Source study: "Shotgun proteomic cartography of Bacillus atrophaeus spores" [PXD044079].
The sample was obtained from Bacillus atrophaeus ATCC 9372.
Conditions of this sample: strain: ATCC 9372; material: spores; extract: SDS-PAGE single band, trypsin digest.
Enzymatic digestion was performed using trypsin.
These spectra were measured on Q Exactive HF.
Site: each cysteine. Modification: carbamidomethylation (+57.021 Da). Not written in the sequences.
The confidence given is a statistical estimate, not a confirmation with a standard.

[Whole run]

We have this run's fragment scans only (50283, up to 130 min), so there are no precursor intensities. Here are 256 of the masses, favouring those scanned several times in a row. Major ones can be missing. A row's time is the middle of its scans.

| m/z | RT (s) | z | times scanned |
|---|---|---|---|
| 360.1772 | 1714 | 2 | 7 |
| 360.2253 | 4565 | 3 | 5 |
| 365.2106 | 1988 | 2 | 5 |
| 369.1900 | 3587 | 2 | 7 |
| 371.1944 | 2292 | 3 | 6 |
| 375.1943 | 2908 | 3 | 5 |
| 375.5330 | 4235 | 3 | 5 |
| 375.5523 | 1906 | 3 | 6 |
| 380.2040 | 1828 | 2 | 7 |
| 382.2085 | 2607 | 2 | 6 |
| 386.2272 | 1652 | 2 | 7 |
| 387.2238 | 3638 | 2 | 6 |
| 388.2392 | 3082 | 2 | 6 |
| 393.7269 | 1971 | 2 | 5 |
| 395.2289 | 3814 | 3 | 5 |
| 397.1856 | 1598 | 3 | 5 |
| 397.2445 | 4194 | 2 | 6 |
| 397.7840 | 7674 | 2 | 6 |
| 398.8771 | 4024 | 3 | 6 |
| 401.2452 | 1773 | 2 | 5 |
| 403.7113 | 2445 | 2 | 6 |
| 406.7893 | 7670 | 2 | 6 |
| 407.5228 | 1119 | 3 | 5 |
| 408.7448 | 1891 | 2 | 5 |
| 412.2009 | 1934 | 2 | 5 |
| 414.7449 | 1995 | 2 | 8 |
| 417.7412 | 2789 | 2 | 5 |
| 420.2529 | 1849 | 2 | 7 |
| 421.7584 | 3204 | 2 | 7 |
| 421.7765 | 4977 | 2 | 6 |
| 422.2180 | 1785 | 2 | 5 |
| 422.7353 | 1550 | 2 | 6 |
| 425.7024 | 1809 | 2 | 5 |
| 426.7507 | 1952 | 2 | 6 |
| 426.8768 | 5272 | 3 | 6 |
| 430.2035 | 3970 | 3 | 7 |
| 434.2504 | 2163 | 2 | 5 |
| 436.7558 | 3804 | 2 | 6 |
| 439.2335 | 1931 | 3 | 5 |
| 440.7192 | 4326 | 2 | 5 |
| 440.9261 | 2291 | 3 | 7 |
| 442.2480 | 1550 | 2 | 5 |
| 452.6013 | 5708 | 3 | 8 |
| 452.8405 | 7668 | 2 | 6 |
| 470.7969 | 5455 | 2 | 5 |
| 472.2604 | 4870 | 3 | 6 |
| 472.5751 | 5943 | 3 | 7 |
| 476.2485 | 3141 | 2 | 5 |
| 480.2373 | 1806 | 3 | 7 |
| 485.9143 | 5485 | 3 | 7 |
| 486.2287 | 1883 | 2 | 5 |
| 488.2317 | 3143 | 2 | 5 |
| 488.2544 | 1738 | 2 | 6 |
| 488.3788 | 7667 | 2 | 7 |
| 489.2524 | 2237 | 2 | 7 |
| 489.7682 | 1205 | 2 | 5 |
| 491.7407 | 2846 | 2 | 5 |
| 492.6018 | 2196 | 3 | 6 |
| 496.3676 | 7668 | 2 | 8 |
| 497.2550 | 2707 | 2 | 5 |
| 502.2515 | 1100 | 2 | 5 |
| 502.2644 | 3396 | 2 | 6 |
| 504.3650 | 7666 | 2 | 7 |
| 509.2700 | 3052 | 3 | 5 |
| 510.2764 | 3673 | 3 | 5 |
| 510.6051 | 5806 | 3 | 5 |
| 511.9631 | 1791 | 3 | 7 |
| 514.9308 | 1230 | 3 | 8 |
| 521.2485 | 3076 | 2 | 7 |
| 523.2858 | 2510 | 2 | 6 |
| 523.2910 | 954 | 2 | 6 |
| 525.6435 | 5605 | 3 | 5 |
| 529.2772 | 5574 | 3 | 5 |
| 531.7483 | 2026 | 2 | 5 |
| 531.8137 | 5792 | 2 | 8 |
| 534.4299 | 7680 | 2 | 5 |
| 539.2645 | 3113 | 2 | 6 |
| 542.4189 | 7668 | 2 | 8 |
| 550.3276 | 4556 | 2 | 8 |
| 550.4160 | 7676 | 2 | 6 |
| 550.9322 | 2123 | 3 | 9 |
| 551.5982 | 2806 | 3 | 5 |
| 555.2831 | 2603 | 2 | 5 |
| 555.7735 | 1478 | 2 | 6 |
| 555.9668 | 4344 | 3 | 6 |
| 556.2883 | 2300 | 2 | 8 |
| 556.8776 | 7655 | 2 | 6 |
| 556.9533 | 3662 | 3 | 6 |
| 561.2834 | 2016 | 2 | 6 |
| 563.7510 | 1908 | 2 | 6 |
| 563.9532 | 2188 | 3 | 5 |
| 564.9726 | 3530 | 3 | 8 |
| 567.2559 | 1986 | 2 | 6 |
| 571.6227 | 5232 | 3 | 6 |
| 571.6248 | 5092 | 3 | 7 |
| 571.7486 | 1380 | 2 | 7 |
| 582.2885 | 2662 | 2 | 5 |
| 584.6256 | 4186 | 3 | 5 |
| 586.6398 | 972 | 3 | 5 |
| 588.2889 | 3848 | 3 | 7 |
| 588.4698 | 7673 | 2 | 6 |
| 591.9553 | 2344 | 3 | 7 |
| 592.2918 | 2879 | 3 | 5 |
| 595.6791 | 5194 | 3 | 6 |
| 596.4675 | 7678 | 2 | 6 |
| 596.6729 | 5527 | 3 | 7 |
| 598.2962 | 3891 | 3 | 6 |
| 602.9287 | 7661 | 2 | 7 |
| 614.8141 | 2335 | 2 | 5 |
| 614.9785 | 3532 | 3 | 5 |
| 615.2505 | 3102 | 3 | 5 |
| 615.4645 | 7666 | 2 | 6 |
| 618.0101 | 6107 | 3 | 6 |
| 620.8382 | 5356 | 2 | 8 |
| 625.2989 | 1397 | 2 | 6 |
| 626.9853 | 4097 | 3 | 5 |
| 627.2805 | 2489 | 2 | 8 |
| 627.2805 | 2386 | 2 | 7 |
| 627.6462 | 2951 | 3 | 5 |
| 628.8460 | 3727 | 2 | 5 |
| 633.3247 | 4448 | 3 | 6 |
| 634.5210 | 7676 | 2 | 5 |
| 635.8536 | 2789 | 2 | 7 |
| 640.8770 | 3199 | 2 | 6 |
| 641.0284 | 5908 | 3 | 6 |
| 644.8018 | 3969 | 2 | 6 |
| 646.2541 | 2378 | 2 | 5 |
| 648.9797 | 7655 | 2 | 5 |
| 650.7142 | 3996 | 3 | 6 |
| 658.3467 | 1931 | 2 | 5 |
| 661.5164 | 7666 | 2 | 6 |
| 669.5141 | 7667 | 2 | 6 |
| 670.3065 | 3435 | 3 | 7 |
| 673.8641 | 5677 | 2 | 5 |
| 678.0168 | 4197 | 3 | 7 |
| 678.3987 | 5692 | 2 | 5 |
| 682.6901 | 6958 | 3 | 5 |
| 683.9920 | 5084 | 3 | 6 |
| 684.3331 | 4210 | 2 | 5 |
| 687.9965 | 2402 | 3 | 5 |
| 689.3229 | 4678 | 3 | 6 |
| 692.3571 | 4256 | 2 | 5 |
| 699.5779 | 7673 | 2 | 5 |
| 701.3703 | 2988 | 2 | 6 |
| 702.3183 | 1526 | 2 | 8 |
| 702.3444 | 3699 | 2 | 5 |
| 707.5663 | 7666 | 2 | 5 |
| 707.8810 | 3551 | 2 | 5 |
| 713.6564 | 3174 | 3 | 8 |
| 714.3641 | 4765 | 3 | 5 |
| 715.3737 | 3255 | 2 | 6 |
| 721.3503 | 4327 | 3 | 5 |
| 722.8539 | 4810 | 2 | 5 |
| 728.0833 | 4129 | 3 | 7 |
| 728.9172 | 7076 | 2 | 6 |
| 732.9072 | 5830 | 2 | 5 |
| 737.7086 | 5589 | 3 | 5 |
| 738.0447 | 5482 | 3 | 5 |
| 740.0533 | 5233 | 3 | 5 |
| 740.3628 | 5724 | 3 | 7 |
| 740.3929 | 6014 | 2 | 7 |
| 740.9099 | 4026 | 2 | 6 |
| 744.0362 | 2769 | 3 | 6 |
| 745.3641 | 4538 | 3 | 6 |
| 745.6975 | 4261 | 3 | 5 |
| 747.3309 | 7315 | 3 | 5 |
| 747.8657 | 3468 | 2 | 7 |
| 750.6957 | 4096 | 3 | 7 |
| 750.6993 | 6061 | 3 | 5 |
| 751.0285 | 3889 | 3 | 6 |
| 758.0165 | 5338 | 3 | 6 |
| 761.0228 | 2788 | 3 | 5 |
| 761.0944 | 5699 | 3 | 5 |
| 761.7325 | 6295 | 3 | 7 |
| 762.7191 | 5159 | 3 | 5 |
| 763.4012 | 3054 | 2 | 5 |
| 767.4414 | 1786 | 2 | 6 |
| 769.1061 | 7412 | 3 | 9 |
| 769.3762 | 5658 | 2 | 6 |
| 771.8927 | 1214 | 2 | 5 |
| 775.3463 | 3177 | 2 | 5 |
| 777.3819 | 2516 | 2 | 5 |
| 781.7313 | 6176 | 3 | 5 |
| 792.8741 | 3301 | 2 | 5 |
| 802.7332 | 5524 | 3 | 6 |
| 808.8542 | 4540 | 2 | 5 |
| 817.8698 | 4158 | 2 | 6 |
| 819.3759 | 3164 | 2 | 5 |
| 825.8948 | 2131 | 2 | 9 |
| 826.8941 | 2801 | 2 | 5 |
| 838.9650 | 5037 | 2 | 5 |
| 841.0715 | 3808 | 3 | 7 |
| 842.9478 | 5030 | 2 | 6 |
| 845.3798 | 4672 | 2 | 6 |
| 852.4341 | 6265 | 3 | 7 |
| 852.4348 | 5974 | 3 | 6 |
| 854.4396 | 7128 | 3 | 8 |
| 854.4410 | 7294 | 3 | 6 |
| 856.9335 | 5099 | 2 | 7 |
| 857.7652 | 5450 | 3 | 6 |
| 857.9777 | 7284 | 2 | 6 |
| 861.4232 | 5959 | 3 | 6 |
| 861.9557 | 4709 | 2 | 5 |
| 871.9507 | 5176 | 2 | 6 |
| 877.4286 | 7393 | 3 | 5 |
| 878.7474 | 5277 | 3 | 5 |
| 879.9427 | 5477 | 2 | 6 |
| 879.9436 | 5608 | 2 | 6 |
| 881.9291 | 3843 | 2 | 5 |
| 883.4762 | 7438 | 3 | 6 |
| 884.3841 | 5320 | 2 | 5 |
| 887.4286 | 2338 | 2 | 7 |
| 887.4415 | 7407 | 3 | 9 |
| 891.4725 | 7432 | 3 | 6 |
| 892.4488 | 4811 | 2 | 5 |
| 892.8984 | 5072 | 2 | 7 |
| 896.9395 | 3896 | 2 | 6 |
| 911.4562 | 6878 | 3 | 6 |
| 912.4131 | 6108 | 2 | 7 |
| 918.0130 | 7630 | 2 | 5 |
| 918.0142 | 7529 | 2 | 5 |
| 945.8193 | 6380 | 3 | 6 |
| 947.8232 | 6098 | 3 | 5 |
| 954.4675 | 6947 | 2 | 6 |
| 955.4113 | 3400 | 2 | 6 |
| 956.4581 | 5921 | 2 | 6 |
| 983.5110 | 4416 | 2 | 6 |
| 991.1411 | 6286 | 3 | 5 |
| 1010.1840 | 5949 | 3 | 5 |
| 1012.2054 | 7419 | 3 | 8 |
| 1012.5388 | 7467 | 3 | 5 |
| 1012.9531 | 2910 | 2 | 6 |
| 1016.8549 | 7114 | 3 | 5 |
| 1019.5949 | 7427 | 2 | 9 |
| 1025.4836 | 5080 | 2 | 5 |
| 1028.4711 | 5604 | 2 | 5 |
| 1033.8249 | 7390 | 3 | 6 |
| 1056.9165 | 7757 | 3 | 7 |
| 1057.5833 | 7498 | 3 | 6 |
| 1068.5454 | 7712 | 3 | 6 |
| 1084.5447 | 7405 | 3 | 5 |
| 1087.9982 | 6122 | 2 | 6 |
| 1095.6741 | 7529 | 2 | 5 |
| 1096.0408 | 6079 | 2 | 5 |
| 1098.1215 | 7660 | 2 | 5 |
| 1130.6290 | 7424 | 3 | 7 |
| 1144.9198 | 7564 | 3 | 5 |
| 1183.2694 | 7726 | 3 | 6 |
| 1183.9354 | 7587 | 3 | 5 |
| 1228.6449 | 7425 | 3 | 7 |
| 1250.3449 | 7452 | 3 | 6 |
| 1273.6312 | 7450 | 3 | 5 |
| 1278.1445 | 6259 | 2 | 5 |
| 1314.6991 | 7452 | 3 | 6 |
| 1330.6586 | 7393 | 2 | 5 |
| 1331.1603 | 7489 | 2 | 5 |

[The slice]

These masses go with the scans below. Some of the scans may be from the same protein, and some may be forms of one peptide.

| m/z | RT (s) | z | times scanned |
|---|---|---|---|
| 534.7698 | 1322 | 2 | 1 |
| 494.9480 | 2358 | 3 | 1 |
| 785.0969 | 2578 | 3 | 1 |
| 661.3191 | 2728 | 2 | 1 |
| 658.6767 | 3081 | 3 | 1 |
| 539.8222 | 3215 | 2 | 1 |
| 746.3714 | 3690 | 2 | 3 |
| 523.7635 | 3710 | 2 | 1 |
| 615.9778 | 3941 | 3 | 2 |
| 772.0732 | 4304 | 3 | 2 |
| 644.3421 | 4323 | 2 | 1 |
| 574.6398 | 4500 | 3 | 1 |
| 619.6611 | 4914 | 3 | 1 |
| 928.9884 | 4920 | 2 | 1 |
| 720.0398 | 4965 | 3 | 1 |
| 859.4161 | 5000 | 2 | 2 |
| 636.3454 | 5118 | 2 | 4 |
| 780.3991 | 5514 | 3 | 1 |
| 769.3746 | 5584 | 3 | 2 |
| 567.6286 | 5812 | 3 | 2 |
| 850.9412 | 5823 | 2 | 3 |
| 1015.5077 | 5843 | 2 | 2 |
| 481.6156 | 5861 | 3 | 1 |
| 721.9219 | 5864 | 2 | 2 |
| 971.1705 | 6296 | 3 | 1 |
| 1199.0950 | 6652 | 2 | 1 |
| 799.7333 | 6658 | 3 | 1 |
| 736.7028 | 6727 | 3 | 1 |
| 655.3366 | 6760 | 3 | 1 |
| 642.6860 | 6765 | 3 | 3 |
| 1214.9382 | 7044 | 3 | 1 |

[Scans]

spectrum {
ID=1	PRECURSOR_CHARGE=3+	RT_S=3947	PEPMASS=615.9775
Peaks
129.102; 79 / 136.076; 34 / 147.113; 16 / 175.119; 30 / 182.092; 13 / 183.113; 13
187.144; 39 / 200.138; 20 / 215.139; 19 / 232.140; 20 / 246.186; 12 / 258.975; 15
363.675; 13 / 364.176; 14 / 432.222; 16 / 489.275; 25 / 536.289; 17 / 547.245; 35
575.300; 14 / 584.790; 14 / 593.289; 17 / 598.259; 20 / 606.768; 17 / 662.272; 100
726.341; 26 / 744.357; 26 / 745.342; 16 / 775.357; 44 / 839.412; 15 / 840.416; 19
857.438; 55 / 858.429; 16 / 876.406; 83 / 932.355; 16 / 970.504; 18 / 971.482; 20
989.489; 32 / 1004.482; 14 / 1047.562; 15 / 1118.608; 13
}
Peak annotations: y1 (175.119) | y3 (432.222) | y4 (547.245) | y5 (662.272) | y6 (775.357) | y7 (876.406) | y8 (989.489) | b2 (200.138) | b7 (744.357) | b8 (857.438) | b9 (970.504) | b10++ (536.289) | y8-H2O (971.482) | b2-NH3 (183.113) | b7-H2O (726.341) | b7-H2O++ (363.675) | b8-H2O (839.412) | b8-NH3 (840.416) | int(TL-CO) (187.144) | int(TL) (215.139)
ID: KAAENETLLTLDDQER, 99%

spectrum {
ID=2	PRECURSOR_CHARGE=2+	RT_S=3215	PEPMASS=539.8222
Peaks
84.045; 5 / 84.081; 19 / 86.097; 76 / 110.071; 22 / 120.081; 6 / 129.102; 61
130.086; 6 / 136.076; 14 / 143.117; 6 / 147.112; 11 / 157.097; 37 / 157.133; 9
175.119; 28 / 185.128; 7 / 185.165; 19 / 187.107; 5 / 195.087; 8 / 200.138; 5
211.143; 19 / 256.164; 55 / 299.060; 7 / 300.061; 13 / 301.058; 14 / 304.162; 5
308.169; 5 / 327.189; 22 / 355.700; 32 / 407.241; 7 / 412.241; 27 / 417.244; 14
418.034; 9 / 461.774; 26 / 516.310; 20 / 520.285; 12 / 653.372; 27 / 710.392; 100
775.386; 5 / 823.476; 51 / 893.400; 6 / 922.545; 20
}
Peak annotations: y1 (175.119) | y2 (304.162) | y3 (417.244) | y4 (516.310) | y5 (653.372) | y5++ (327.189) | y6 (710.392) | y6++ (355.700) | y7 (823.476) | y7++ (412.241) | y8 (922.545) | y8++ (461.774) | b2 (157.097) | b3 (256.164) | a2 (129.102) | int(GH) (195.087) | int(IGH) (308.169) | int(VIGH) (407.241) | imm. E-H2O (84.045) | imm. L/I (86.097) | imm. H (110.071)
ID: GVVIGHVLER, 99%

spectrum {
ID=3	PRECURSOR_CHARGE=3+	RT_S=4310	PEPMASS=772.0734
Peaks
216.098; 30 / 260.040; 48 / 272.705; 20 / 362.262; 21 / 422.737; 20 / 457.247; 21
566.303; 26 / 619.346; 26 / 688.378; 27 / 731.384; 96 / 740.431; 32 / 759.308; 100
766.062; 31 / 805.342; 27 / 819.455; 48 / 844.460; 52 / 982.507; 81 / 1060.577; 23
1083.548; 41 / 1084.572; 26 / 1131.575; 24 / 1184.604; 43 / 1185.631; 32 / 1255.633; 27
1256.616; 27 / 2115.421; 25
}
Peak annotations: y5 (619.346) | y7 (819.455) | y8 (982.507) | y9 (1083.548) | y10 (1184.604) | y11 (1255.633) | b7 (731.384) | b8 (844.460) | b8++ (422.737) | b20++ (1084.572) | b9-H2O++ (457.247) | prec-H2O+++ (766.062) | int(SQ) (216.098)
ID: RFLEGAGLSQATTYSLTNEKK, 90%

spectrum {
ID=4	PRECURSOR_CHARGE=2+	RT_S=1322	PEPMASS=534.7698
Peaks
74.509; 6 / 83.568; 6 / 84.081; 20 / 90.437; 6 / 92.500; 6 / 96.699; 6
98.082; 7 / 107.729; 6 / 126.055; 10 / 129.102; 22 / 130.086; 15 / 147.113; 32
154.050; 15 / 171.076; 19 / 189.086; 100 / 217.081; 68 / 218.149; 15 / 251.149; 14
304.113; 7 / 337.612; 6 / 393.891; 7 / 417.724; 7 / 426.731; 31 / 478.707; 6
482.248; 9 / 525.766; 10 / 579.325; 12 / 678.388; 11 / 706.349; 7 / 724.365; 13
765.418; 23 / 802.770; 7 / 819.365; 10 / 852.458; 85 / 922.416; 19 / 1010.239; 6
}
Peak annotations: y1 (147.113) | y4 (579.325) | y5 (678.388) | y6 (765.418) | y7 (852.458) | y7++ (426.731) | b2 (217.081) | b3 (304.113) | b8 (922.416) | y1-H2O (129.102) | y1-NH3 (130.086) | y7-H2O++ (417.724) | y8-H2O++ (482.248) | a2 (189.086) | prec-H2O++ (525.766) | imm. K-NH3 (84.081)
ID: SESSVRFEK, 99%

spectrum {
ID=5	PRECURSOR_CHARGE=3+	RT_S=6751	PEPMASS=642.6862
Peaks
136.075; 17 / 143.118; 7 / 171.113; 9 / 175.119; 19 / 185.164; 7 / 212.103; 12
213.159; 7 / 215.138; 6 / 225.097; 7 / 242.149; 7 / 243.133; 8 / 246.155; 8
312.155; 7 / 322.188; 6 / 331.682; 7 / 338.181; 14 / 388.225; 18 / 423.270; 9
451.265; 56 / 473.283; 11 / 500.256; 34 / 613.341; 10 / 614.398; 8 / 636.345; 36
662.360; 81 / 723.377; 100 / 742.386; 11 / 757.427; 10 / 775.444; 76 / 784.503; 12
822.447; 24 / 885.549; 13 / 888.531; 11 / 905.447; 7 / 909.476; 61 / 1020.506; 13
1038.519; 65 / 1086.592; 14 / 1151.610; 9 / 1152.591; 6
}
Peak annotations: y1 (175.119) | y2 (246.155) | y4 (473.283) | y5 (636.345) | y6 (723.377) | y7 (822.447) | y8 (909.476) | y9 (1038.519) | y10 (1151.610) | b2 (225.097) | b3 (338.181) | b4 (451.265) | b6 (662.360) | b6++ (331.682) | b7 (775.444) | b7++ (388.225) | b8 (888.531) | y9-H2O (1020.506) | b7-H2O (757.427) | b10-H2O (1086.592) | a4 (423.270) | int(PN) (212.103) | int(LE-CO) (215.138) | int(LE) (243.133) | imm. Y (136.075)
ID: HSLIPNLLESVSYNLAR, 99%
Apparently also in the isolation window: VAAVEAEGDAQTGINIVLR, charge 3, m/z 642.68; its peaks: b2 (171.113) | b3 (242.149) | y5 (614.398) | y7 (784.503) | y8 (885.549)

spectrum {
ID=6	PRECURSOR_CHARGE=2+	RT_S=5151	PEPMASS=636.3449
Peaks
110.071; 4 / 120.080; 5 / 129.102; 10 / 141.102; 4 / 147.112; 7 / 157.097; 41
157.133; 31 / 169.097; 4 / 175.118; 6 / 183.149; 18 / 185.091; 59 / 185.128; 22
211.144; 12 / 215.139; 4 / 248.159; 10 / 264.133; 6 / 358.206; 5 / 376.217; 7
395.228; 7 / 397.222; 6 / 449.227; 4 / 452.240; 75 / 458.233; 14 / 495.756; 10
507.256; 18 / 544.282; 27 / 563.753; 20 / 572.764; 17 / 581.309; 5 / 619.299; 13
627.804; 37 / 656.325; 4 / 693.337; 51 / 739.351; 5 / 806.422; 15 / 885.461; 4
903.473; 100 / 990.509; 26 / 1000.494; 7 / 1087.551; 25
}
Peak annotations: y1 (147.112) | y2 (248.159) | y3 (376.217) | y4 (507.256) | y5 (693.337) | y6 (806.422) | y7 (903.473) | y7++ (452.240) | y8 (990.509) | y8++ (495.756) | y9 (1087.551) | y9++ (544.282) | b2 (185.128) | y1-H2O (129.102) | y3-H2O (358.206) | y7-H2O (885.461) | a2 (157.133) | int(AP-CO) (141.102) | int(PS-CO) (157.097) | int(AP) (169.097) | int(PL-CO) (183.149) | int(PS) (185.091) | int(PL) (211.144) | int(PSPL) (395.228) | int(PLW) (397.222) | int(PSPLW) (581.309) | int(PLWMQ) (656.325)
ID: IAPSPLWMQTK, 99%

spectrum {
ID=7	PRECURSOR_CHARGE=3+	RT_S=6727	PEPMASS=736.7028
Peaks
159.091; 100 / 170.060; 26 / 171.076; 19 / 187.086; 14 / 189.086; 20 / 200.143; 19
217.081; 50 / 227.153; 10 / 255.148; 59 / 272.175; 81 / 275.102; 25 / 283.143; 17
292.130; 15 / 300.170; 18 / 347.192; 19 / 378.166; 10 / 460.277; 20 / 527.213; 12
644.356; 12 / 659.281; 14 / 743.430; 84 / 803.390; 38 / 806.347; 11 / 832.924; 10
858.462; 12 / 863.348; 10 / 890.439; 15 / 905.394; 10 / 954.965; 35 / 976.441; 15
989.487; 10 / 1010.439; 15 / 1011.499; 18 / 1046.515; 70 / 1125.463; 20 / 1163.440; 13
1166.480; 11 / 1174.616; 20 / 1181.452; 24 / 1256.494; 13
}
Peak annotations: y3 (347.192) | y4 (460.277) | y7 (743.430) | y8 (858.462) | y9 (989.487) | y10 (1046.515) | y11 (1174.616) | y12++ (644.356) | y15++ (832.924) | y16++ (890.439) | y17++ (954.965) | y18++ (1011.499) | b2 (300.170) | a2 (272.175) | int(DYV) (378.166) | imm. W (159.091)
ID: WLEDYVDLKGMDPSVLAEK, 99%

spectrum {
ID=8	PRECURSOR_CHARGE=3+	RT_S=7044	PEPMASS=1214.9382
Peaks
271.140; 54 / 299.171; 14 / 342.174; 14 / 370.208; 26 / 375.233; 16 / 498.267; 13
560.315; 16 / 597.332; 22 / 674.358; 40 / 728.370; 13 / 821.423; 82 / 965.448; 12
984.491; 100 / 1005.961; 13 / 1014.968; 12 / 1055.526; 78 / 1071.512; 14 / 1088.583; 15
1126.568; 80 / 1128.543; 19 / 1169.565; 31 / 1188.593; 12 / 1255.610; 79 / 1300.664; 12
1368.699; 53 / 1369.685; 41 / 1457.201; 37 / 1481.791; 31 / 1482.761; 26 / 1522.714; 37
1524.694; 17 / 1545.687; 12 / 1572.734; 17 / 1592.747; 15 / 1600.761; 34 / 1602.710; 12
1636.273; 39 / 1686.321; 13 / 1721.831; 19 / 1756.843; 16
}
Peak annotations: y3 (375.233) | y5 (560.315) | y6 (674.358) | y7 (821.423) | y8 (984.491) | y9 (1055.526) | y10 (1126.568) | y11 (1255.610) | y12 (1368.699) | y13 (1481.791) | y27++ (1457.201) | y28++ (1522.714) | y30++ (1600.761) | y31++ (1636.273) | b3 (271.140) | b4 (370.208) | b6 (498.267) | b7 (597.332) | b8 (728.370) | b21-H2O++ (1014.968) | b22-H2O++ (1071.512) | b23-NH3++ (1128.543) | int(QAV) (299.171)
ID: AQAVAGVMGGAESEVRDDTTTILLEAAYFNGQTVR with an M+2 precursor, 90%

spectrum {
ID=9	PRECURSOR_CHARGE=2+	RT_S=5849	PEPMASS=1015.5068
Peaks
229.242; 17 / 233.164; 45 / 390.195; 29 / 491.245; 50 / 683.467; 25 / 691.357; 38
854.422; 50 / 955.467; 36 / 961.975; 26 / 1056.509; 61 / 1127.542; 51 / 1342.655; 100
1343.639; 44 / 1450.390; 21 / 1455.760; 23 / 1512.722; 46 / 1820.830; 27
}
Peak annotations: y4 (491.245) | y6 (691.357) | y7 (854.422) | y8 (955.467) | y9 (1056.509) | y10 (1127.542) | y12 (1342.655) | y13 (1455.760) | y14 (1512.722) | b3 (390.195) | a2 (233.164)
ID: FLEGAGLSQATTYSLTNEK, 99%

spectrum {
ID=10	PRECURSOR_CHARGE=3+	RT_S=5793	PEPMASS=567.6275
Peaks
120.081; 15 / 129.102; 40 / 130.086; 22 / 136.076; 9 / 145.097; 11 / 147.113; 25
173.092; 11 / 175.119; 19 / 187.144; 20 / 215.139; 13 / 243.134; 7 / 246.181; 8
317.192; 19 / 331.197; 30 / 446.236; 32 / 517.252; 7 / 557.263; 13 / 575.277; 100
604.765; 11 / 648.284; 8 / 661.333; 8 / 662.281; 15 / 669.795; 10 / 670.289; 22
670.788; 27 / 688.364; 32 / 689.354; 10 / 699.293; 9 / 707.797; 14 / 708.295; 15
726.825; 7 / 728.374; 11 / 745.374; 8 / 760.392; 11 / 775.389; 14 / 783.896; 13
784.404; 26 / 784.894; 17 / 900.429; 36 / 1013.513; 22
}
Peak annotations: y1 (175.119) | y3 (317.192) | y4 (446.236) | y5 (575.277) | y6 (688.364) | b8 (900.429) | b9 (1013.513) | y5-H2O (557.263)
ID: GDIKIEEDLIEEAAR, 99%

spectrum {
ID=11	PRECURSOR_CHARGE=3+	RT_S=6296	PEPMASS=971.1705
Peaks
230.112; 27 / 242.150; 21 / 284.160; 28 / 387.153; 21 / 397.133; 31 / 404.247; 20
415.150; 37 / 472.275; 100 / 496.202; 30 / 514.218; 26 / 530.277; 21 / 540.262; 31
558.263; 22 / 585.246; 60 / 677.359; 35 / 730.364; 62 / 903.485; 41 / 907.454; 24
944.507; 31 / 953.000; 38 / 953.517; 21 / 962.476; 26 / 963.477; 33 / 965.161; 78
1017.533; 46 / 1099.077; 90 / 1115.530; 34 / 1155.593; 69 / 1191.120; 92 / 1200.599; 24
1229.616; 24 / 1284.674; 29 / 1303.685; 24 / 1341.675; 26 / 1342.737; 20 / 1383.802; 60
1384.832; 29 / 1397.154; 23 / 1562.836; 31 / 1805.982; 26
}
Peak annotations: y4 (472.275) | y8 (944.507) | y13 (1562.836) | y16 (1805.982) | y16++ (903.485) | y18++ (1017.533) | y19++ (1099.077) | y20++ (1155.593) | y21++ (1191.120) | y24++ (1341.675) | b2 (230.112) | y11-H2O (1284.674) | b4-NH3 (415.150) | b5-NH3 (514.218) | b6-NH3 (585.246) | prec-H2O+++ (965.161)
ID: QTDSVALYEVGSVFLTKEENTKPVEK, 90%

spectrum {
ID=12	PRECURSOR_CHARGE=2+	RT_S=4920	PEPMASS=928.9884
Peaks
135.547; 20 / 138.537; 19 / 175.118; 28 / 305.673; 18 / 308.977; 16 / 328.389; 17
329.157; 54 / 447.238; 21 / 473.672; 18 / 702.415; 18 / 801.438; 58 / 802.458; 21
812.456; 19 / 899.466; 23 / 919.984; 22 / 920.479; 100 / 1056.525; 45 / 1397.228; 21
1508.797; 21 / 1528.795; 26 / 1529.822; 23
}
Peak annotations: y1 (175.118) | y7 (801.438) | y13 (1528.795) | b3 (329.157) | b7 (812.456) | b9 (1056.525) | prec-H2O++ (919.984) | prec-NH3++ (920.479)
ID: RGDIKIEEDLIEEAAR, 90%

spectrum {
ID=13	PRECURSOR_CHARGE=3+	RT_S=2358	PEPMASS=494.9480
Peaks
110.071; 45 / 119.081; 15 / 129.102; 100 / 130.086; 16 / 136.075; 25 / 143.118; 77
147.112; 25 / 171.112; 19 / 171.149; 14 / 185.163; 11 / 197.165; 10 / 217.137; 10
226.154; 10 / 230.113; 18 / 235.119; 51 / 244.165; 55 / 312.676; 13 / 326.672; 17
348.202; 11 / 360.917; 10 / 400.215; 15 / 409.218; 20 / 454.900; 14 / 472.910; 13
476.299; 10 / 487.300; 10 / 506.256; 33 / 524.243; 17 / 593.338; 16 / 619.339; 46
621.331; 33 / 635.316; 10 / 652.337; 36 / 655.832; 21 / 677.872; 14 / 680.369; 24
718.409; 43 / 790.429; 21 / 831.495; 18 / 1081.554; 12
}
Peak annotations: y1 (147.112) | y5 (506.256) | y6 (619.339) | y7 (718.409) | y8 (831.495) | y12++ (621.331) | y13++ (677.872) | b6 (652.337) | b6++ (326.672) | y1-H2O (129.102) | y1-NH3 (130.086) | b6-NH3 (635.316) | imm. H (110.071)
ID: KLSADHLVITNGSK, 99%

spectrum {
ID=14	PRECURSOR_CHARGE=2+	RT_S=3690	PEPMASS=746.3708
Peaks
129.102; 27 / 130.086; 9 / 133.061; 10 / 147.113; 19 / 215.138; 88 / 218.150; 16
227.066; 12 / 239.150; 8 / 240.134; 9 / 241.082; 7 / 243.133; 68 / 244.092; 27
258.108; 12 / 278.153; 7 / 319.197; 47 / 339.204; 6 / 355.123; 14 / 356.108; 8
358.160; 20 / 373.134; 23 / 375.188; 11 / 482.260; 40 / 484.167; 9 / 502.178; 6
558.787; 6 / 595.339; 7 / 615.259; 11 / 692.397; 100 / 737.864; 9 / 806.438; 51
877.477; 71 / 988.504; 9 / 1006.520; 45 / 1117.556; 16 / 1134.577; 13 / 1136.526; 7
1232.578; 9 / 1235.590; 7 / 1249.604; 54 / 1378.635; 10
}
Peak annotations: y1 (147.113) | y2 (218.150) | y3 (319.197) | y4 (482.260) | y5 (595.339) | y6 (692.397) | y7 (806.438) | y8 (877.477) | y9 (1006.520) | y10 (1134.577) | y11 (1249.604) | y12 (1378.635) | b2 (243.133) | b3 (358.160) | b5 (615.259) | y1-H2O (129.102) | y1-NH3 (130.086) | y9-H2O (988.504) | y10-NH3 (1117.556) | y10-H2O++ (558.787) | y11-NH3 (1232.578) | a2 (215.138) | int(DQ) (244.092) | int(QE) (258.108) | int(EDQ-H2O) (355.123) | int(EDQ) (373.134) | int(EDQE) (502.178)
ID: IEDQEANPLYTAK, 99%

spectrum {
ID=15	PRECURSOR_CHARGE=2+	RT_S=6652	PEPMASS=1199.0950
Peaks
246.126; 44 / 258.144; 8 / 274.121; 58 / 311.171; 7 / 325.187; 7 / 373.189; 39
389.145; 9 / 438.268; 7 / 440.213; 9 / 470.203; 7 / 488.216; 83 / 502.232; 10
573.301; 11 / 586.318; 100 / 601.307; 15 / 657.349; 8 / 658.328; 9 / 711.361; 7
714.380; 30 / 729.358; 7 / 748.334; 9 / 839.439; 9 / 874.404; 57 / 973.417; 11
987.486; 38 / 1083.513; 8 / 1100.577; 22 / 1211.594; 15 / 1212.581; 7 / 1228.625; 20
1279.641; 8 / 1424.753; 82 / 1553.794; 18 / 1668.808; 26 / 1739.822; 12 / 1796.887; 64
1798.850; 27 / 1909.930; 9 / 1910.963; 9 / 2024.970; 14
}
Peak annotations: y5 (586.318) | y6 (657.349) | y7 (714.380) | y8 (874.404) | y9 (987.486) | y10 (1100.577) | y11 (1228.625) | y13 (1424.753) | y14 (1553.794) | y15 (1668.808) | y17 (1796.887) | y19 (2024.970) | b2 (274.121) | b3 (373.189) | b4 (488.216) | b5 (601.307) | b6 (658.328) | b7 (729.358) | b9 (973.417) | y2-H2O (258.144) | y11-NH3 (1211.594) | b4-H2O (470.203) | b7-H2O (711.361) | a2 (246.126) | a5 (573.301) | int(PNV) (311.171) | int(PVQ) (325.187) | int(PVQI) (438.268) | int(PNVE) (440.213)
ID: CLVDIGADEPVQIICGAPNVEK, 99%

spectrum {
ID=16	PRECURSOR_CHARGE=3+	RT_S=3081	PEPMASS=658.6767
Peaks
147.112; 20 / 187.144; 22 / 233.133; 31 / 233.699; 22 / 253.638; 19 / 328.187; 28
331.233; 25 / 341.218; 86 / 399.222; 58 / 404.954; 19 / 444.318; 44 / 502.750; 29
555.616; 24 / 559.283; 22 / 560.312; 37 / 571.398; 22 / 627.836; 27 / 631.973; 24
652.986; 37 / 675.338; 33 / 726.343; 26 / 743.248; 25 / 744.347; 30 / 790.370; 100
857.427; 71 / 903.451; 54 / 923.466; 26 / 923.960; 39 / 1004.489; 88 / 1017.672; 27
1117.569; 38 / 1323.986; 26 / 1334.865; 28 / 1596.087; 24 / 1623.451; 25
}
Against scan 1, this peptide measures about 128.10 Da heavier. The peaks in common include scan 1's b7 and b8. Moved by the same mass: scan 1's y3 to 560.312 (y4 here), y4 to 675.338 (y5 here), y5 to 790.370 (y6 here), y6 to 903.451 (y7 here), y7 to 1004.489 (y8 here).
Peak annotations: y1 (147.112) | y4 (560.312) | y5 (675.338) | y6 (790.370) | y7 (903.451) | y8 (1004.489) | y8++ (502.750) | y9 (1117.569) | y9++ (559.283) | y16++ (923.466) | b7 (744.347) | b8 (857.427) | b7-H2O (726.343) | prec-NH3+++ (652.986) | y16++ 13C (923.960)
ID: KAAENETLLTLDDQERK, 99%

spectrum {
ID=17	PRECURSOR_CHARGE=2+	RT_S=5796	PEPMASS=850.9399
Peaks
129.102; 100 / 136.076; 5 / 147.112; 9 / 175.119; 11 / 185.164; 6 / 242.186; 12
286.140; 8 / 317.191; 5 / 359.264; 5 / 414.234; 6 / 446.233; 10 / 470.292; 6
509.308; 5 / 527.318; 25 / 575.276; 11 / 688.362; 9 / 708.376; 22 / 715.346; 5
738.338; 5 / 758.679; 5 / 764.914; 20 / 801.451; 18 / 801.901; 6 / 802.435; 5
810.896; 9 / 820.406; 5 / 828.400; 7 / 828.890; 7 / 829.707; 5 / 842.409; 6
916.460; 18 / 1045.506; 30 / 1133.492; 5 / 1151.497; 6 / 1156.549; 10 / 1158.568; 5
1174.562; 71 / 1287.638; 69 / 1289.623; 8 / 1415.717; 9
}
The same neutral mass as scan 10, in a different charge state and at about the same time. The peaks in common include scan 10's y1, y3, y4, y5 and y6.
Peak annotations: y1 (175.119) | y3 (317.191) | y4 (446.233) | y5 (575.276) | y6 (688.362) | y7 (801.451) | y8 (916.460) | y9 (1045.506) | y10 (1174.562) | y11 (1287.638) | y12 (1415.717) | y12++ (708.376) | y13++ (764.914) | b3 (286.140) | b4 (414.234) | b5 (527.318) | y10-H2O (1156.549) | b5-H2O (509.308) | int(IK) (242.186)
ID: GDIKIEEDLIEEAAR, 99%

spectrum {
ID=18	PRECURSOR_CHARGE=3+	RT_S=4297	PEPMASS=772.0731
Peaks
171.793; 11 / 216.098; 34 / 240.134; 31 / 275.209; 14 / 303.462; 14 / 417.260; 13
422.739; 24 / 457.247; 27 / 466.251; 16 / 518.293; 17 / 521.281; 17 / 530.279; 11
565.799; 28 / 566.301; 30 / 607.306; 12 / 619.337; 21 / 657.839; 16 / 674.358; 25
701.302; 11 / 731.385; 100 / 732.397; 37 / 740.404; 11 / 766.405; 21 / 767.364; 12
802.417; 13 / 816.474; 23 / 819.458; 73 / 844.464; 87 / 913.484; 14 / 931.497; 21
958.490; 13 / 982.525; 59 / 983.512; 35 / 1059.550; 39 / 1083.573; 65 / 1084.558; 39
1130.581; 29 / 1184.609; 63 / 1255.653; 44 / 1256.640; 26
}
The same precursor as scan 3 and at about the same time. The peaks in common include scan 3's b8, b8++, b20++, y5, y7, y8, y10 and y11.
Peak annotations: y2 (275.209) | y4 (518.293) | y5 (619.337) | y7 (819.458) | y8 (982.525) | y9 (1083.573) | y10 (1184.609) | y11 (1255.653) | b3 (417.260) | b6 (674.358) | b7 (731.385) | b8 (844.464) | b8++ (422.739) | b9 (931.497) | b9++ (466.251) | b10 (1059.550) | b10++ (530.279) | b11 (1130.581) | b11++ (565.799) | b20++ (1084.558) | y7-NH3 (802.417) | b9-H2O (913.484) | b9-H2O++ (457.247) | b10-H2O++ (521.281) | b13-H2O++ (657.839) | a8 (816.474) | prec-NH3+++ (766.405) | int(SQ) (216.098) | b11++ 13C (566.301)
ID: RFLEGAGLSQATTYSLTNEKK, 99%

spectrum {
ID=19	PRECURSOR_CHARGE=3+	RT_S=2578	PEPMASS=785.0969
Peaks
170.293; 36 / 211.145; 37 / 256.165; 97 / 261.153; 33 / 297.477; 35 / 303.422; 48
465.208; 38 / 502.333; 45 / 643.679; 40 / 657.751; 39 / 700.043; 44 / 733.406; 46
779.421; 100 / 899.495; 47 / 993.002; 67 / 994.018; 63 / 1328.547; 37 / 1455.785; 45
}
Peak annotations: y2 (261.153) | y4 (502.333) | y8 (899.495) | y17++ (993.002) | y18+++ (700.043) | b3 (256.165) | prec-NH3+++ (779.421)
ID: GVVIGHVLEREQHPNADKLNK, 90%

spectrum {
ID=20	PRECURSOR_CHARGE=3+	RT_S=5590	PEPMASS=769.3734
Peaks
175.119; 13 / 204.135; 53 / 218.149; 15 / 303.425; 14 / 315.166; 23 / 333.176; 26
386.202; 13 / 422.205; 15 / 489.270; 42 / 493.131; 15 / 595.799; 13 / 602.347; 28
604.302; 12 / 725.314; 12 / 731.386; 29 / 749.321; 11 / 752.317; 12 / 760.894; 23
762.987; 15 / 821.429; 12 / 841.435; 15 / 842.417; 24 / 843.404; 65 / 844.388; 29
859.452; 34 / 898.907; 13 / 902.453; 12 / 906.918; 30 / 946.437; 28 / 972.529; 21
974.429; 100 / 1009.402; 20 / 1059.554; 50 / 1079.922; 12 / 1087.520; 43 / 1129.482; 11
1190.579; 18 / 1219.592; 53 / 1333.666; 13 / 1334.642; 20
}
Peak annotations: y2 (204.135) | y3 (333.176) | y5 (489.270) | y6 (602.347) | y7 (731.386) | y8 (859.452) | y9 (972.529) | y10 (1059.554) | y11 (1219.592) | b8 (843.404) | b8++ (422.205) | b9 (974.429) | b10 (1087.520) | y3-H2O (315.166) | y8-H2O (841.435) | y8-NH3 (842.417) | b15-NH3++ (844.388) | a9 (946.437)
ID: LRGEESNGMICSLQELGVEGK, 99%

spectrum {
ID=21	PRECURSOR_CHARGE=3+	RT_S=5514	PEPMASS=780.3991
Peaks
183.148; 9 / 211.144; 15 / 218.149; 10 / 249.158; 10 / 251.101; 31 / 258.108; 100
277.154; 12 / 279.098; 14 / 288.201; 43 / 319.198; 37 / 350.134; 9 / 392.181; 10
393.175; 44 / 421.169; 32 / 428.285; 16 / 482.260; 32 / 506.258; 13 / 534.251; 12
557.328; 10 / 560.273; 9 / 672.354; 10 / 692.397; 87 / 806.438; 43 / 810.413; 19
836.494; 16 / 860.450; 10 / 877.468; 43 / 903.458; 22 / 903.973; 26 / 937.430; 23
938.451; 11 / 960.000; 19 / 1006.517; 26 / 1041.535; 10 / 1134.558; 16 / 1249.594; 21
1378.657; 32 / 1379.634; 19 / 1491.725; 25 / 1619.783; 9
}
Compared with scan 14, this peptide measures about 847.45 Da heavier. Recurring here: scan 14's y4, y6, y7, y8, y9, y10, y11 and y12.
Peak annotations: y2 (218.149) | y3 (319.198) | y4 (482.260) | y6 (692.397) | y7 (806.438) | y8 (877.468) | y9 (1006.517) | y10 (1134.558) | y11 (1249.594) | y12 (1378.657) | y13 (1491.725) | y14++ (810.413) | y16++ (903.458) | y17++ (960.000) | y18++ (1041.535) | b3 (258.108) | b4 (421.169) | b5 (534.251) | y8-NH3 (860.450) | a4 (393.175) | a5 (506.258) | int(PL-CO) (183.148) | int(PL) (211.144) | int(YI-CO) (249.158) | int(DY-CO) (251.101) | int(YI) (277.154) | int(DY) (279.098) | int(ADY) (350.134) | int(DYI) (392.181) | int(ISVK) (428.285)
ID: AADYISVKIEDQEANPLYTAK, 99%

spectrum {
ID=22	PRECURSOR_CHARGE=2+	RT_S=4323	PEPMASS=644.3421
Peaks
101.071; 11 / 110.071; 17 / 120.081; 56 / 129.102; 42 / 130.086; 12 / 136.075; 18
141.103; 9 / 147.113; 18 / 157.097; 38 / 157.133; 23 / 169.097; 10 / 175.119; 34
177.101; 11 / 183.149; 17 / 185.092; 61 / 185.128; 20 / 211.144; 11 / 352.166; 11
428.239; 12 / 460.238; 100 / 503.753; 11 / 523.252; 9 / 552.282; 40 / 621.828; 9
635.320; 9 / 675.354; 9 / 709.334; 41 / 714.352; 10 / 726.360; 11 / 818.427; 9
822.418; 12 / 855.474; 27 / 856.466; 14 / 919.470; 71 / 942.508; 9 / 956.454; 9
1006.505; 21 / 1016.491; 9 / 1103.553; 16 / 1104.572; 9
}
Against scan 6, the neutral mass is about 15.99 Da heavier. Shared peaks include scan 6's b2 and y1. Moved by the same mass, divided by the ion's charge: scan 6's y4 to 523.252, y5 to 709.334, y6 to 822.418, y7 to 919.470, y7++ to 460.238.
Peak annotations: y1 (147.113) | y4 (523.252) | y5 (709.334) | y6 (822.418) | y7 (919.470) | y7++ (460.238) | y8 (1006.505) | y8++ (503.753) | y9 (1103.553) | y9++ (552.282) | b2 (185.128) | y1-H2O (129.102) | y1-NH3 (130.086) | y7-CH4SO (855.474) | y7-CH4SO++ (428.239) | y8-CH4SO (942.508) | a2 (157.133) | int(AP-CO) (141.103) | int(PS-CO) (157.097) | int(AP) (169.097) | int(PL-CO) (183.149) | int(PS) (185.092) | int(PL) (211.144) | imm. Q (101.071)
ID: IAPSPLWM[Oxidation]QTK, 99%

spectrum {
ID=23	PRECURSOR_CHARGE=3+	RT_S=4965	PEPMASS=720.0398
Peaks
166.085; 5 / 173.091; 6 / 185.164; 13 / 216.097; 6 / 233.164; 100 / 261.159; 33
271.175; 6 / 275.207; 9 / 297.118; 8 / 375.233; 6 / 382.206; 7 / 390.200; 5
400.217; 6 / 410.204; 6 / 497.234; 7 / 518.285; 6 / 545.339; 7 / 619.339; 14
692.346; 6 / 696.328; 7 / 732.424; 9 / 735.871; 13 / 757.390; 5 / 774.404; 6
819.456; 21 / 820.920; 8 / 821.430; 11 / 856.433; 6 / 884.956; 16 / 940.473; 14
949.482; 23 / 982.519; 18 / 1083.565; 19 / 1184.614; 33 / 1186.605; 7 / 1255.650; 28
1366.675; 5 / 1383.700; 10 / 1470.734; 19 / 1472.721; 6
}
Relative to scan 9, this peptide measures about 128.10 Da heavier. The peaks in common include scan 9's b3. Shifted by that mass: scan 9's y4 to 619.339 (y5 here), y6 to 819.456 (y7 here), y7 to 982.519 (y8 here), y8 to 1083.565 (y9 here), y9 to 1184.614 (y10 here).
Peak annotations: y2 (275.207) | y5 (619.339) | y6 (732.424) | y7 (819.456) | y8 (982.519) | y9 (1083.565) | y10 (1184.614) | y11 (1255.650) | y12 (1383.700) | y13 (1470.734) | y13++ (735.871) | y15++ (820.920) | y17++ (884.956) | y18++ (949.482) | b2 (261.159) | b3 (390.200) | y12-NH3 (1366.675) | y18-H2O++ (940.473) | b8-H2O (757.390) | a2 (233.164) | int(AT) (173.091) | int(SQ) (216.097) | int(LSQA) (400.217)
ID: FLEGAGLSQATTYSLTNEKK, 99%

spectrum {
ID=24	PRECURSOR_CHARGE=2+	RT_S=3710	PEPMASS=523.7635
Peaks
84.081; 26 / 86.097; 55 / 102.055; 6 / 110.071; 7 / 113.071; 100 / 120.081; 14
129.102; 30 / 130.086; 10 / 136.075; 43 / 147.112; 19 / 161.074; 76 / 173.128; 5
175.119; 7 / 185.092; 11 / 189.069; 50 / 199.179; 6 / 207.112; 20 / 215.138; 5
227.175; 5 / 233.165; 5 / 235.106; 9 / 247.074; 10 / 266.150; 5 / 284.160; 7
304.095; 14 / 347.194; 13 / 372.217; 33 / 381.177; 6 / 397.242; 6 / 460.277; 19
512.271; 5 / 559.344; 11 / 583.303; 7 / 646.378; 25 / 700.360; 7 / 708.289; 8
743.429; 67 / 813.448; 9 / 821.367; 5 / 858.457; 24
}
Relative to scan 7, this peptide measures about 1161.57 Da lighter. The peaks in common include scan 7's y3, y4, y7 and y8.
Peak annotations: y1 (147.112) | y3 (347.194) | y4 (460.277) | y5 (559.344) | y6 (646.378) | y7 (743.429) | y7++ (372.217) | y8 (858.457) | b2 (189.069) | b3 (304.095) | y1-H2O (129.102) | y1-NH3 (130.086) | a2 (161.074) | int(PS) (185.092) | int(MD) (247.074) | int(PSV-H2O) (266.150) | int(PSV) (284.160) | int(PSVL) (397.242) | imm. K-NH3 (84.081) | imm. L/I (86.097) | imm. E (102.055)
ID: GMDPSVLAEK, 99%

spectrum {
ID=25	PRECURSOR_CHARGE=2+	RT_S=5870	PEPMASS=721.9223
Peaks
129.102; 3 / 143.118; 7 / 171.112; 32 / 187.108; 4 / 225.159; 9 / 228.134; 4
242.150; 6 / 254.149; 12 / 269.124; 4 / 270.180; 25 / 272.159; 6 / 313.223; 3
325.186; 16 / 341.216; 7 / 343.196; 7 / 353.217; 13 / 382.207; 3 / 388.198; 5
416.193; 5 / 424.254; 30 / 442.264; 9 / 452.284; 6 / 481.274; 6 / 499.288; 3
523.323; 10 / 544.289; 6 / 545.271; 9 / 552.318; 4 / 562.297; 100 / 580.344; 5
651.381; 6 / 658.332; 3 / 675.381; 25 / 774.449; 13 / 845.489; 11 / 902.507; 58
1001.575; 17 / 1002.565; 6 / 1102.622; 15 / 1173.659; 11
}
Peak annotations: y5 (562.297) | y6 (675.381) | y7 (774.449) | y8 (845.489) | y9 (902.507) | y10 (1001.575) | y11 (1102.622) | y12 (1173.659) | b2 (171.112) | b3 (270.180) | b4 (341.216) | b5 (442.264) | y1-H2O (129.102) | y5-NH3 (545.271) | b5-H2O (424.254) | b6-H2O (523.323) | b7-H2O (580.344) | b8-H2O (651.381) | a2 (143.118) | a4 (313.223) | int(VGA) (228.134) | int(AVA) (242.150) | int(VAT-H2O) (254.149) | int(PGN) (269.124) | int(VAT) (272.159) | int(AVAT) (343.196) | int(LPGN) (382.207) | int(PGNF) (416.193)
ID: VAVATVGAVLPGNFK, 99%

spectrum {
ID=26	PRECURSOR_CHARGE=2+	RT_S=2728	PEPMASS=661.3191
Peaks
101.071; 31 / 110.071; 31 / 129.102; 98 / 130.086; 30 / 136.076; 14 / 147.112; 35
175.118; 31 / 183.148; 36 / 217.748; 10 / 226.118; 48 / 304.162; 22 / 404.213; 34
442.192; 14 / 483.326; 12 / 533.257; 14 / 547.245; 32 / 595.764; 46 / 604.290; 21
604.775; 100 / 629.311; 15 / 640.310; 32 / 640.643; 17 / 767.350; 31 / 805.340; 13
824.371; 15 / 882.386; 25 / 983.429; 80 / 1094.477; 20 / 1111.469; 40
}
Peak annotations: y1 (147.112) | y4 (404.213) | y5 (533.257) | y6 (604.290) | y7 (767.350) | y8 (882.386) | y9 (983.429) | y10 (1111.469) | y11++ (604.775) | y1-H2O (129.102) | y1-NH3 (130.086) | y10-NH3 (1094.477) | y10-H2O++ (547.245) | y11-H2O++ (595.764) | a2 (183.148) | int(PQ) (226.118) | int(PQTD) (442.192) | imm. Q (101.071) | imm. Y (136.076)
ID: LPQTDYAEGAEK, 99%

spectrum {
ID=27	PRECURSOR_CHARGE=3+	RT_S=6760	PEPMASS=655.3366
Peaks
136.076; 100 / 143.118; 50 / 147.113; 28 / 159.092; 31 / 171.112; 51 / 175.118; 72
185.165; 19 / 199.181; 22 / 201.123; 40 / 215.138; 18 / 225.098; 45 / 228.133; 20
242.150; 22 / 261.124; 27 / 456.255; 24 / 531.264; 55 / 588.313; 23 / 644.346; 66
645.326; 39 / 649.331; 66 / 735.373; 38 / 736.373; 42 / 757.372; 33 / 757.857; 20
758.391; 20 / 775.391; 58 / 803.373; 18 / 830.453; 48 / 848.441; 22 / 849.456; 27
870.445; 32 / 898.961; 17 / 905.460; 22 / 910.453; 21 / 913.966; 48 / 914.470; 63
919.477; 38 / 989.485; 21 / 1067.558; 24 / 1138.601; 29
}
Peak annotations: no ion series assigned
ID: no confident match

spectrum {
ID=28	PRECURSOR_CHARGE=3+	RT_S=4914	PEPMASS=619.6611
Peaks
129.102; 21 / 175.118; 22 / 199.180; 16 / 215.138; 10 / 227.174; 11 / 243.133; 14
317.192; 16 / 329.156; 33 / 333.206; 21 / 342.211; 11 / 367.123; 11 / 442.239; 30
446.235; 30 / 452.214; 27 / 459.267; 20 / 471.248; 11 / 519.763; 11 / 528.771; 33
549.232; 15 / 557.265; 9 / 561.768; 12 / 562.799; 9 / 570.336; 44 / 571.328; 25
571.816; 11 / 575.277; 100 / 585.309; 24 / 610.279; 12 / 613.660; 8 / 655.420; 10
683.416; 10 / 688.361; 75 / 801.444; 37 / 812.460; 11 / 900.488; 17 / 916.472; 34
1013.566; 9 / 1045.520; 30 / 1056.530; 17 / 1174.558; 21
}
Same neutral mass as scan 12, in a different charge state and at about the same time. The peaks in common include scan 12's b3, b7, b9, y1 and y7.
Peak annotations: y1 (175.118) | y3 (317.192) | y4 (446.235) | y5 (575.277) | y6 (688.361) | y7 (801.444) | y8 (916.472) | y9 (1045.520) | y10 (1174.558) | b3 (329.156) | b4 (442.239) | b5 (570.336) | b6 (683.416) | b6++ (342.211) | b7 (812.460) | b9 (1056.530) | b9++ (528.771) | b10++ (585.309) | y5-H2O (557.265) | b6-H2O++ (333.206) | b9-H2O++ (519.763) | a6 (655.420) | prec-H2O+++ (613.660) | int(LI-CO) (199.180) | int(IE-CO) (215.138) | int(LI) (227.174) | int(IE) (243.133)
ID: RGDIKIEEDLIEEAAR, 99%

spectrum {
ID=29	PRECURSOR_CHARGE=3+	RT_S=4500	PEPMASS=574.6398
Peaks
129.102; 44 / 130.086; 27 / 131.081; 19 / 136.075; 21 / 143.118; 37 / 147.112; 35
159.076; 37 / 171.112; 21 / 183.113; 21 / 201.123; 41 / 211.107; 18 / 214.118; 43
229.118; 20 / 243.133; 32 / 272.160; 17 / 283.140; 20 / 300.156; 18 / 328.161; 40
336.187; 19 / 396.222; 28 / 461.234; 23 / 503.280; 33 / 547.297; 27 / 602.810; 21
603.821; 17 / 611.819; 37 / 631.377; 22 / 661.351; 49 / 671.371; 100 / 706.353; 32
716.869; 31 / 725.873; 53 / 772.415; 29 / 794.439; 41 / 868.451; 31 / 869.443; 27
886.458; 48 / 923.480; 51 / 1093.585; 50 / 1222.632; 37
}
Peak annotations: y1 (147.112) | y5 (503.280) | y6 (631.377) | y7 (794.439) | y8 (923.480) | y10 (1093.585) | y10++ (547.297) | y11 (1222.632) | y11++ (611.819) | y12++ (661.351) | y13++ (725.873) | b2 (159.076) | b3 (272.160) | y1-H2O (129.102) | y1-NH3 (130.086) | y11-H2O++ (602.810) | y13-H2O++ (716.869) | a2 (131.081) | int(GI-CO) (143.118) | int(GI) (171.112) | int(EV-CO) (201.123) | int(EV-H2O) (211.107) | int(EV) (229.118) | int(IE) (243.133) | int(GIE) (300.156) | imm. Y (136.075)
ID: TGIEVEGIEYKGEGIK, 99%
Apparently also in the isolation window: VNNIGPGAINTPINAEK, charge 3, m/z 574.64; its peaks: b2 (214.118) | b3 (328.161) | y4 (461.234) | y6 (671.371) | y7 (772.415) | y8 (886.458)

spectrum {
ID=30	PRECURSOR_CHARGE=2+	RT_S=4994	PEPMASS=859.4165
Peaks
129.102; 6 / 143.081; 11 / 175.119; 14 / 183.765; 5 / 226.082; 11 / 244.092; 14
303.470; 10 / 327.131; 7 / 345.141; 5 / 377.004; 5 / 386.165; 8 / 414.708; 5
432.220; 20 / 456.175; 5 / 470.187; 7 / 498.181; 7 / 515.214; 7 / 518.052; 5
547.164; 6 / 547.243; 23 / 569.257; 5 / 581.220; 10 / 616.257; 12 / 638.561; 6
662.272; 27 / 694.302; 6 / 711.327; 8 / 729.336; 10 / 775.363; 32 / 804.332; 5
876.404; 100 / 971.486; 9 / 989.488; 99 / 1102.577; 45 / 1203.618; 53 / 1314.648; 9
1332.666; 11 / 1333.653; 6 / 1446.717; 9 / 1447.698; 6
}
Against scan 1, the neutral mass is about 128.09 Da lighter. Shared peaks include that scan's y1, y3, y4, y5, y6, y7 and y8. Moved by the same mass: that scan's b7 to 616.257 (b6 here), b8 to 729.336 (b7 here).
Peak annotations: y1 (175.119) | y3 (432.220) | y4 (547.243) | y5 (662.272) | y6 (775.363) | y7 (876.404) | y8 (989.488) | y9 (1102.577) | y10 (1203.618) | y11 (1332.666) | y12 (1446.717) | b2 (143.081) | b4 (386.165) | b5 (515.214) | b6 (616.257) | b7 (729.336) | y8-H2O (971.486) | y11-H2O (1314.648) | b5-NH3 (498.181) | b7-H2O (711.327) | int(EN-H2O) (226.082) | int(EN) (244.092) | int(NET-H2O) (327.131) | int(NET) (345.141)
ID: AAENETLLTLDDQER, 99%

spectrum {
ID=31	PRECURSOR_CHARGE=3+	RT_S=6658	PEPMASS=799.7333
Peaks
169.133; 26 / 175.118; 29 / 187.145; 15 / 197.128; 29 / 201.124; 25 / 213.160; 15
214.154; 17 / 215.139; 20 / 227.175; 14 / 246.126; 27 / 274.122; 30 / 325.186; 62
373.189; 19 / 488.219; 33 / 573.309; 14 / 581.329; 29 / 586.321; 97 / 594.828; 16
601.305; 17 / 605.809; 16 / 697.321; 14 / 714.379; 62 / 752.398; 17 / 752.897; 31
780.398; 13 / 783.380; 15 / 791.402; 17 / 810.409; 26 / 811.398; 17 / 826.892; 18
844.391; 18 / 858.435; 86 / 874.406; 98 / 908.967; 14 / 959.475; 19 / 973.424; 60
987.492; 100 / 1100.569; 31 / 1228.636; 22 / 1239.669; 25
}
Same neutral mass as scan 15, at another charge and at about the same time. Shared peaks include that scan's b5, b9, y5, y7, y8, y9, y10 and y11.
Peak annotations: y5 (586.321) | y7 (714.379) | y8 (874.406) | y9 (987.492) | y10 (1100.569) | y11 (1228.636) | b2 (274.122) | b3 (373.189) | b4 (488.219) | b5 (601.305) | b8 (844.391) | b9 (973.424) | y11-H2O++ (605.809) | a2 (246.126) | a5 (573.309) | int(PV-CO) (169.133) | int(PV) (197.128) | int(LV) (213.160) | int(II) (227.175) | int(PVQ) (325.186)
ID: CLVDIGADEPVQIICGAPNVEK, 99%

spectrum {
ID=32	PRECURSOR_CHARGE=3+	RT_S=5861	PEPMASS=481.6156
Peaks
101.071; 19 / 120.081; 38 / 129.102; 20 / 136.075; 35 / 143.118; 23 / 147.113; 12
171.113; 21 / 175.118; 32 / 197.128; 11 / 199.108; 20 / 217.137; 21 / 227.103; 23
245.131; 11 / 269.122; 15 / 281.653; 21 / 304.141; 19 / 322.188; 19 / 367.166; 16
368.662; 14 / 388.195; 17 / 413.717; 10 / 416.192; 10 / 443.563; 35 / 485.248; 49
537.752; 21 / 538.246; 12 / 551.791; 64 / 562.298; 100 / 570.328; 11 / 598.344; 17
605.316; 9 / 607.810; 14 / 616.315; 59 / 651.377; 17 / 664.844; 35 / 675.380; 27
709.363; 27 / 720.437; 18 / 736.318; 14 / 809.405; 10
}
The same neutral mass as scan 25, at another charge and at about the same time. The peaks in common include scan 25's b2, y5 and y6.
Peak annotations: y1 (147.113) | y5 (562.298) | y5++ (281.653) | y6 (675.380) | b2 (171.113) | y1-H2O (129.102) | b8-H2O (651.377) | a2 (143.118) | int(PGN) (269.122) | int(PGNF) (416.192) | imm. F (120.081)
ID: VAVATVGAVLPGNFK, 90%

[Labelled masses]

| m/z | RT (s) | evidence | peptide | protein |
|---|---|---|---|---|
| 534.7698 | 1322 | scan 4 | SESSVRFEK | pheT |
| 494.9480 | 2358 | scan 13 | KLSADHLVITNGSK | pheT |
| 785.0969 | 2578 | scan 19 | GVVIGHVLEREQHPNADKLNK | pheT |
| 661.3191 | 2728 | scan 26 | LPQTDYAEGAEK | pheT |
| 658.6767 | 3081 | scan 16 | KAAENETLLTLDDQERK | pheT |
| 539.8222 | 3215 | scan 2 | GVVIGHVLER | pheT |
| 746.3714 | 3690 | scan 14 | IEDQEANPLYTAK | pheT |
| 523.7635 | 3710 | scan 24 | GMDPSVLAEK | pheT |
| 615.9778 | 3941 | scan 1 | KAAENETLLTLDDQER | pheT |
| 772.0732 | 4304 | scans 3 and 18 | RFLEGAGLSQATTYSLTNEKK | pheT |
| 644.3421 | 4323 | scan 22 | IAPSPLWM[Oxidation]QTK | pheT |
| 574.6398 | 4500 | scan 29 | TGIEVEGIEYKGEGIK | pheT |
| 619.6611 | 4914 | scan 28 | RGDIKIEEDLIEEAAR | pheT |
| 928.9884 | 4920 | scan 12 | RGDIKIEEDLIEEAAR | pheT |
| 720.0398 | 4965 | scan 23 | FLEGAGLSQATTYSLTNEKK | pheT |
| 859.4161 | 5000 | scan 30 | AAENETLLTLDDQER | pheT |
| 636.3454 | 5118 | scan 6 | IAPSPLWMQTK | pheT |
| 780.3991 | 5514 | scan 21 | AADYISVKIEDQEANPLYTAK | pheT |
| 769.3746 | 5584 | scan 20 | LRGEESNGMICSLQELGVEGK | pheT |
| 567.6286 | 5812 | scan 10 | GDIKIEEDLIEEAAR | pheT |
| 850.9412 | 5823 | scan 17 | GDIKIEEDLIEEAAR | pheT |
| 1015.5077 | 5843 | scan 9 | FLEGAGLSQATTYSLTNEK | pheT |
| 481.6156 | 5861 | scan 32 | VAVATVGAVLPGNFK | pheT |
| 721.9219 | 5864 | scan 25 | VAVATVGAVLPGNFK | pheT |
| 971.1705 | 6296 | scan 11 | QTDSVALYEVGSVFLTKEENTKPVEK | pheT |
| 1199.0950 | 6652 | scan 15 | CLVDIGADEPVQIICGAPNVEK | pheT |
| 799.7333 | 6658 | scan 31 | CLVDIGADEPVQIICGAPNVEK | pheT |
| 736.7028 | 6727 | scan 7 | WLEDYVDLKGMDPSVLAEK | pheT |
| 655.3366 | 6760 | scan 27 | no label | - |
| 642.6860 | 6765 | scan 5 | HSLIPNLLESVSYNLAR | pheT |
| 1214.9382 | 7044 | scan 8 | AQAVAGVMGGAESEVRDDTTTILLEAAYFNGQTVR with an M+2 precursor | pheT |

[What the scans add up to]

- Scans 1, 2, 3, 4, 5, 6, 7, 8, 9, 10, 11, 12, 13, 14, 15, 16, 17, 18, 19, 20, 21, 22, 23, 24, 25, 26, 28, 29, 30, 31 and 32: 25 peptides of Phenylalanine--tRNA ligase beta subunit (pheT, A0ABM5LZQ7). These scans cover residues 7-25, 29-87, 91-105, 111-131, 196-228, 235-245, 289-353, 363-371, 460-475, 508-528 and 555-597 of its 804 residues.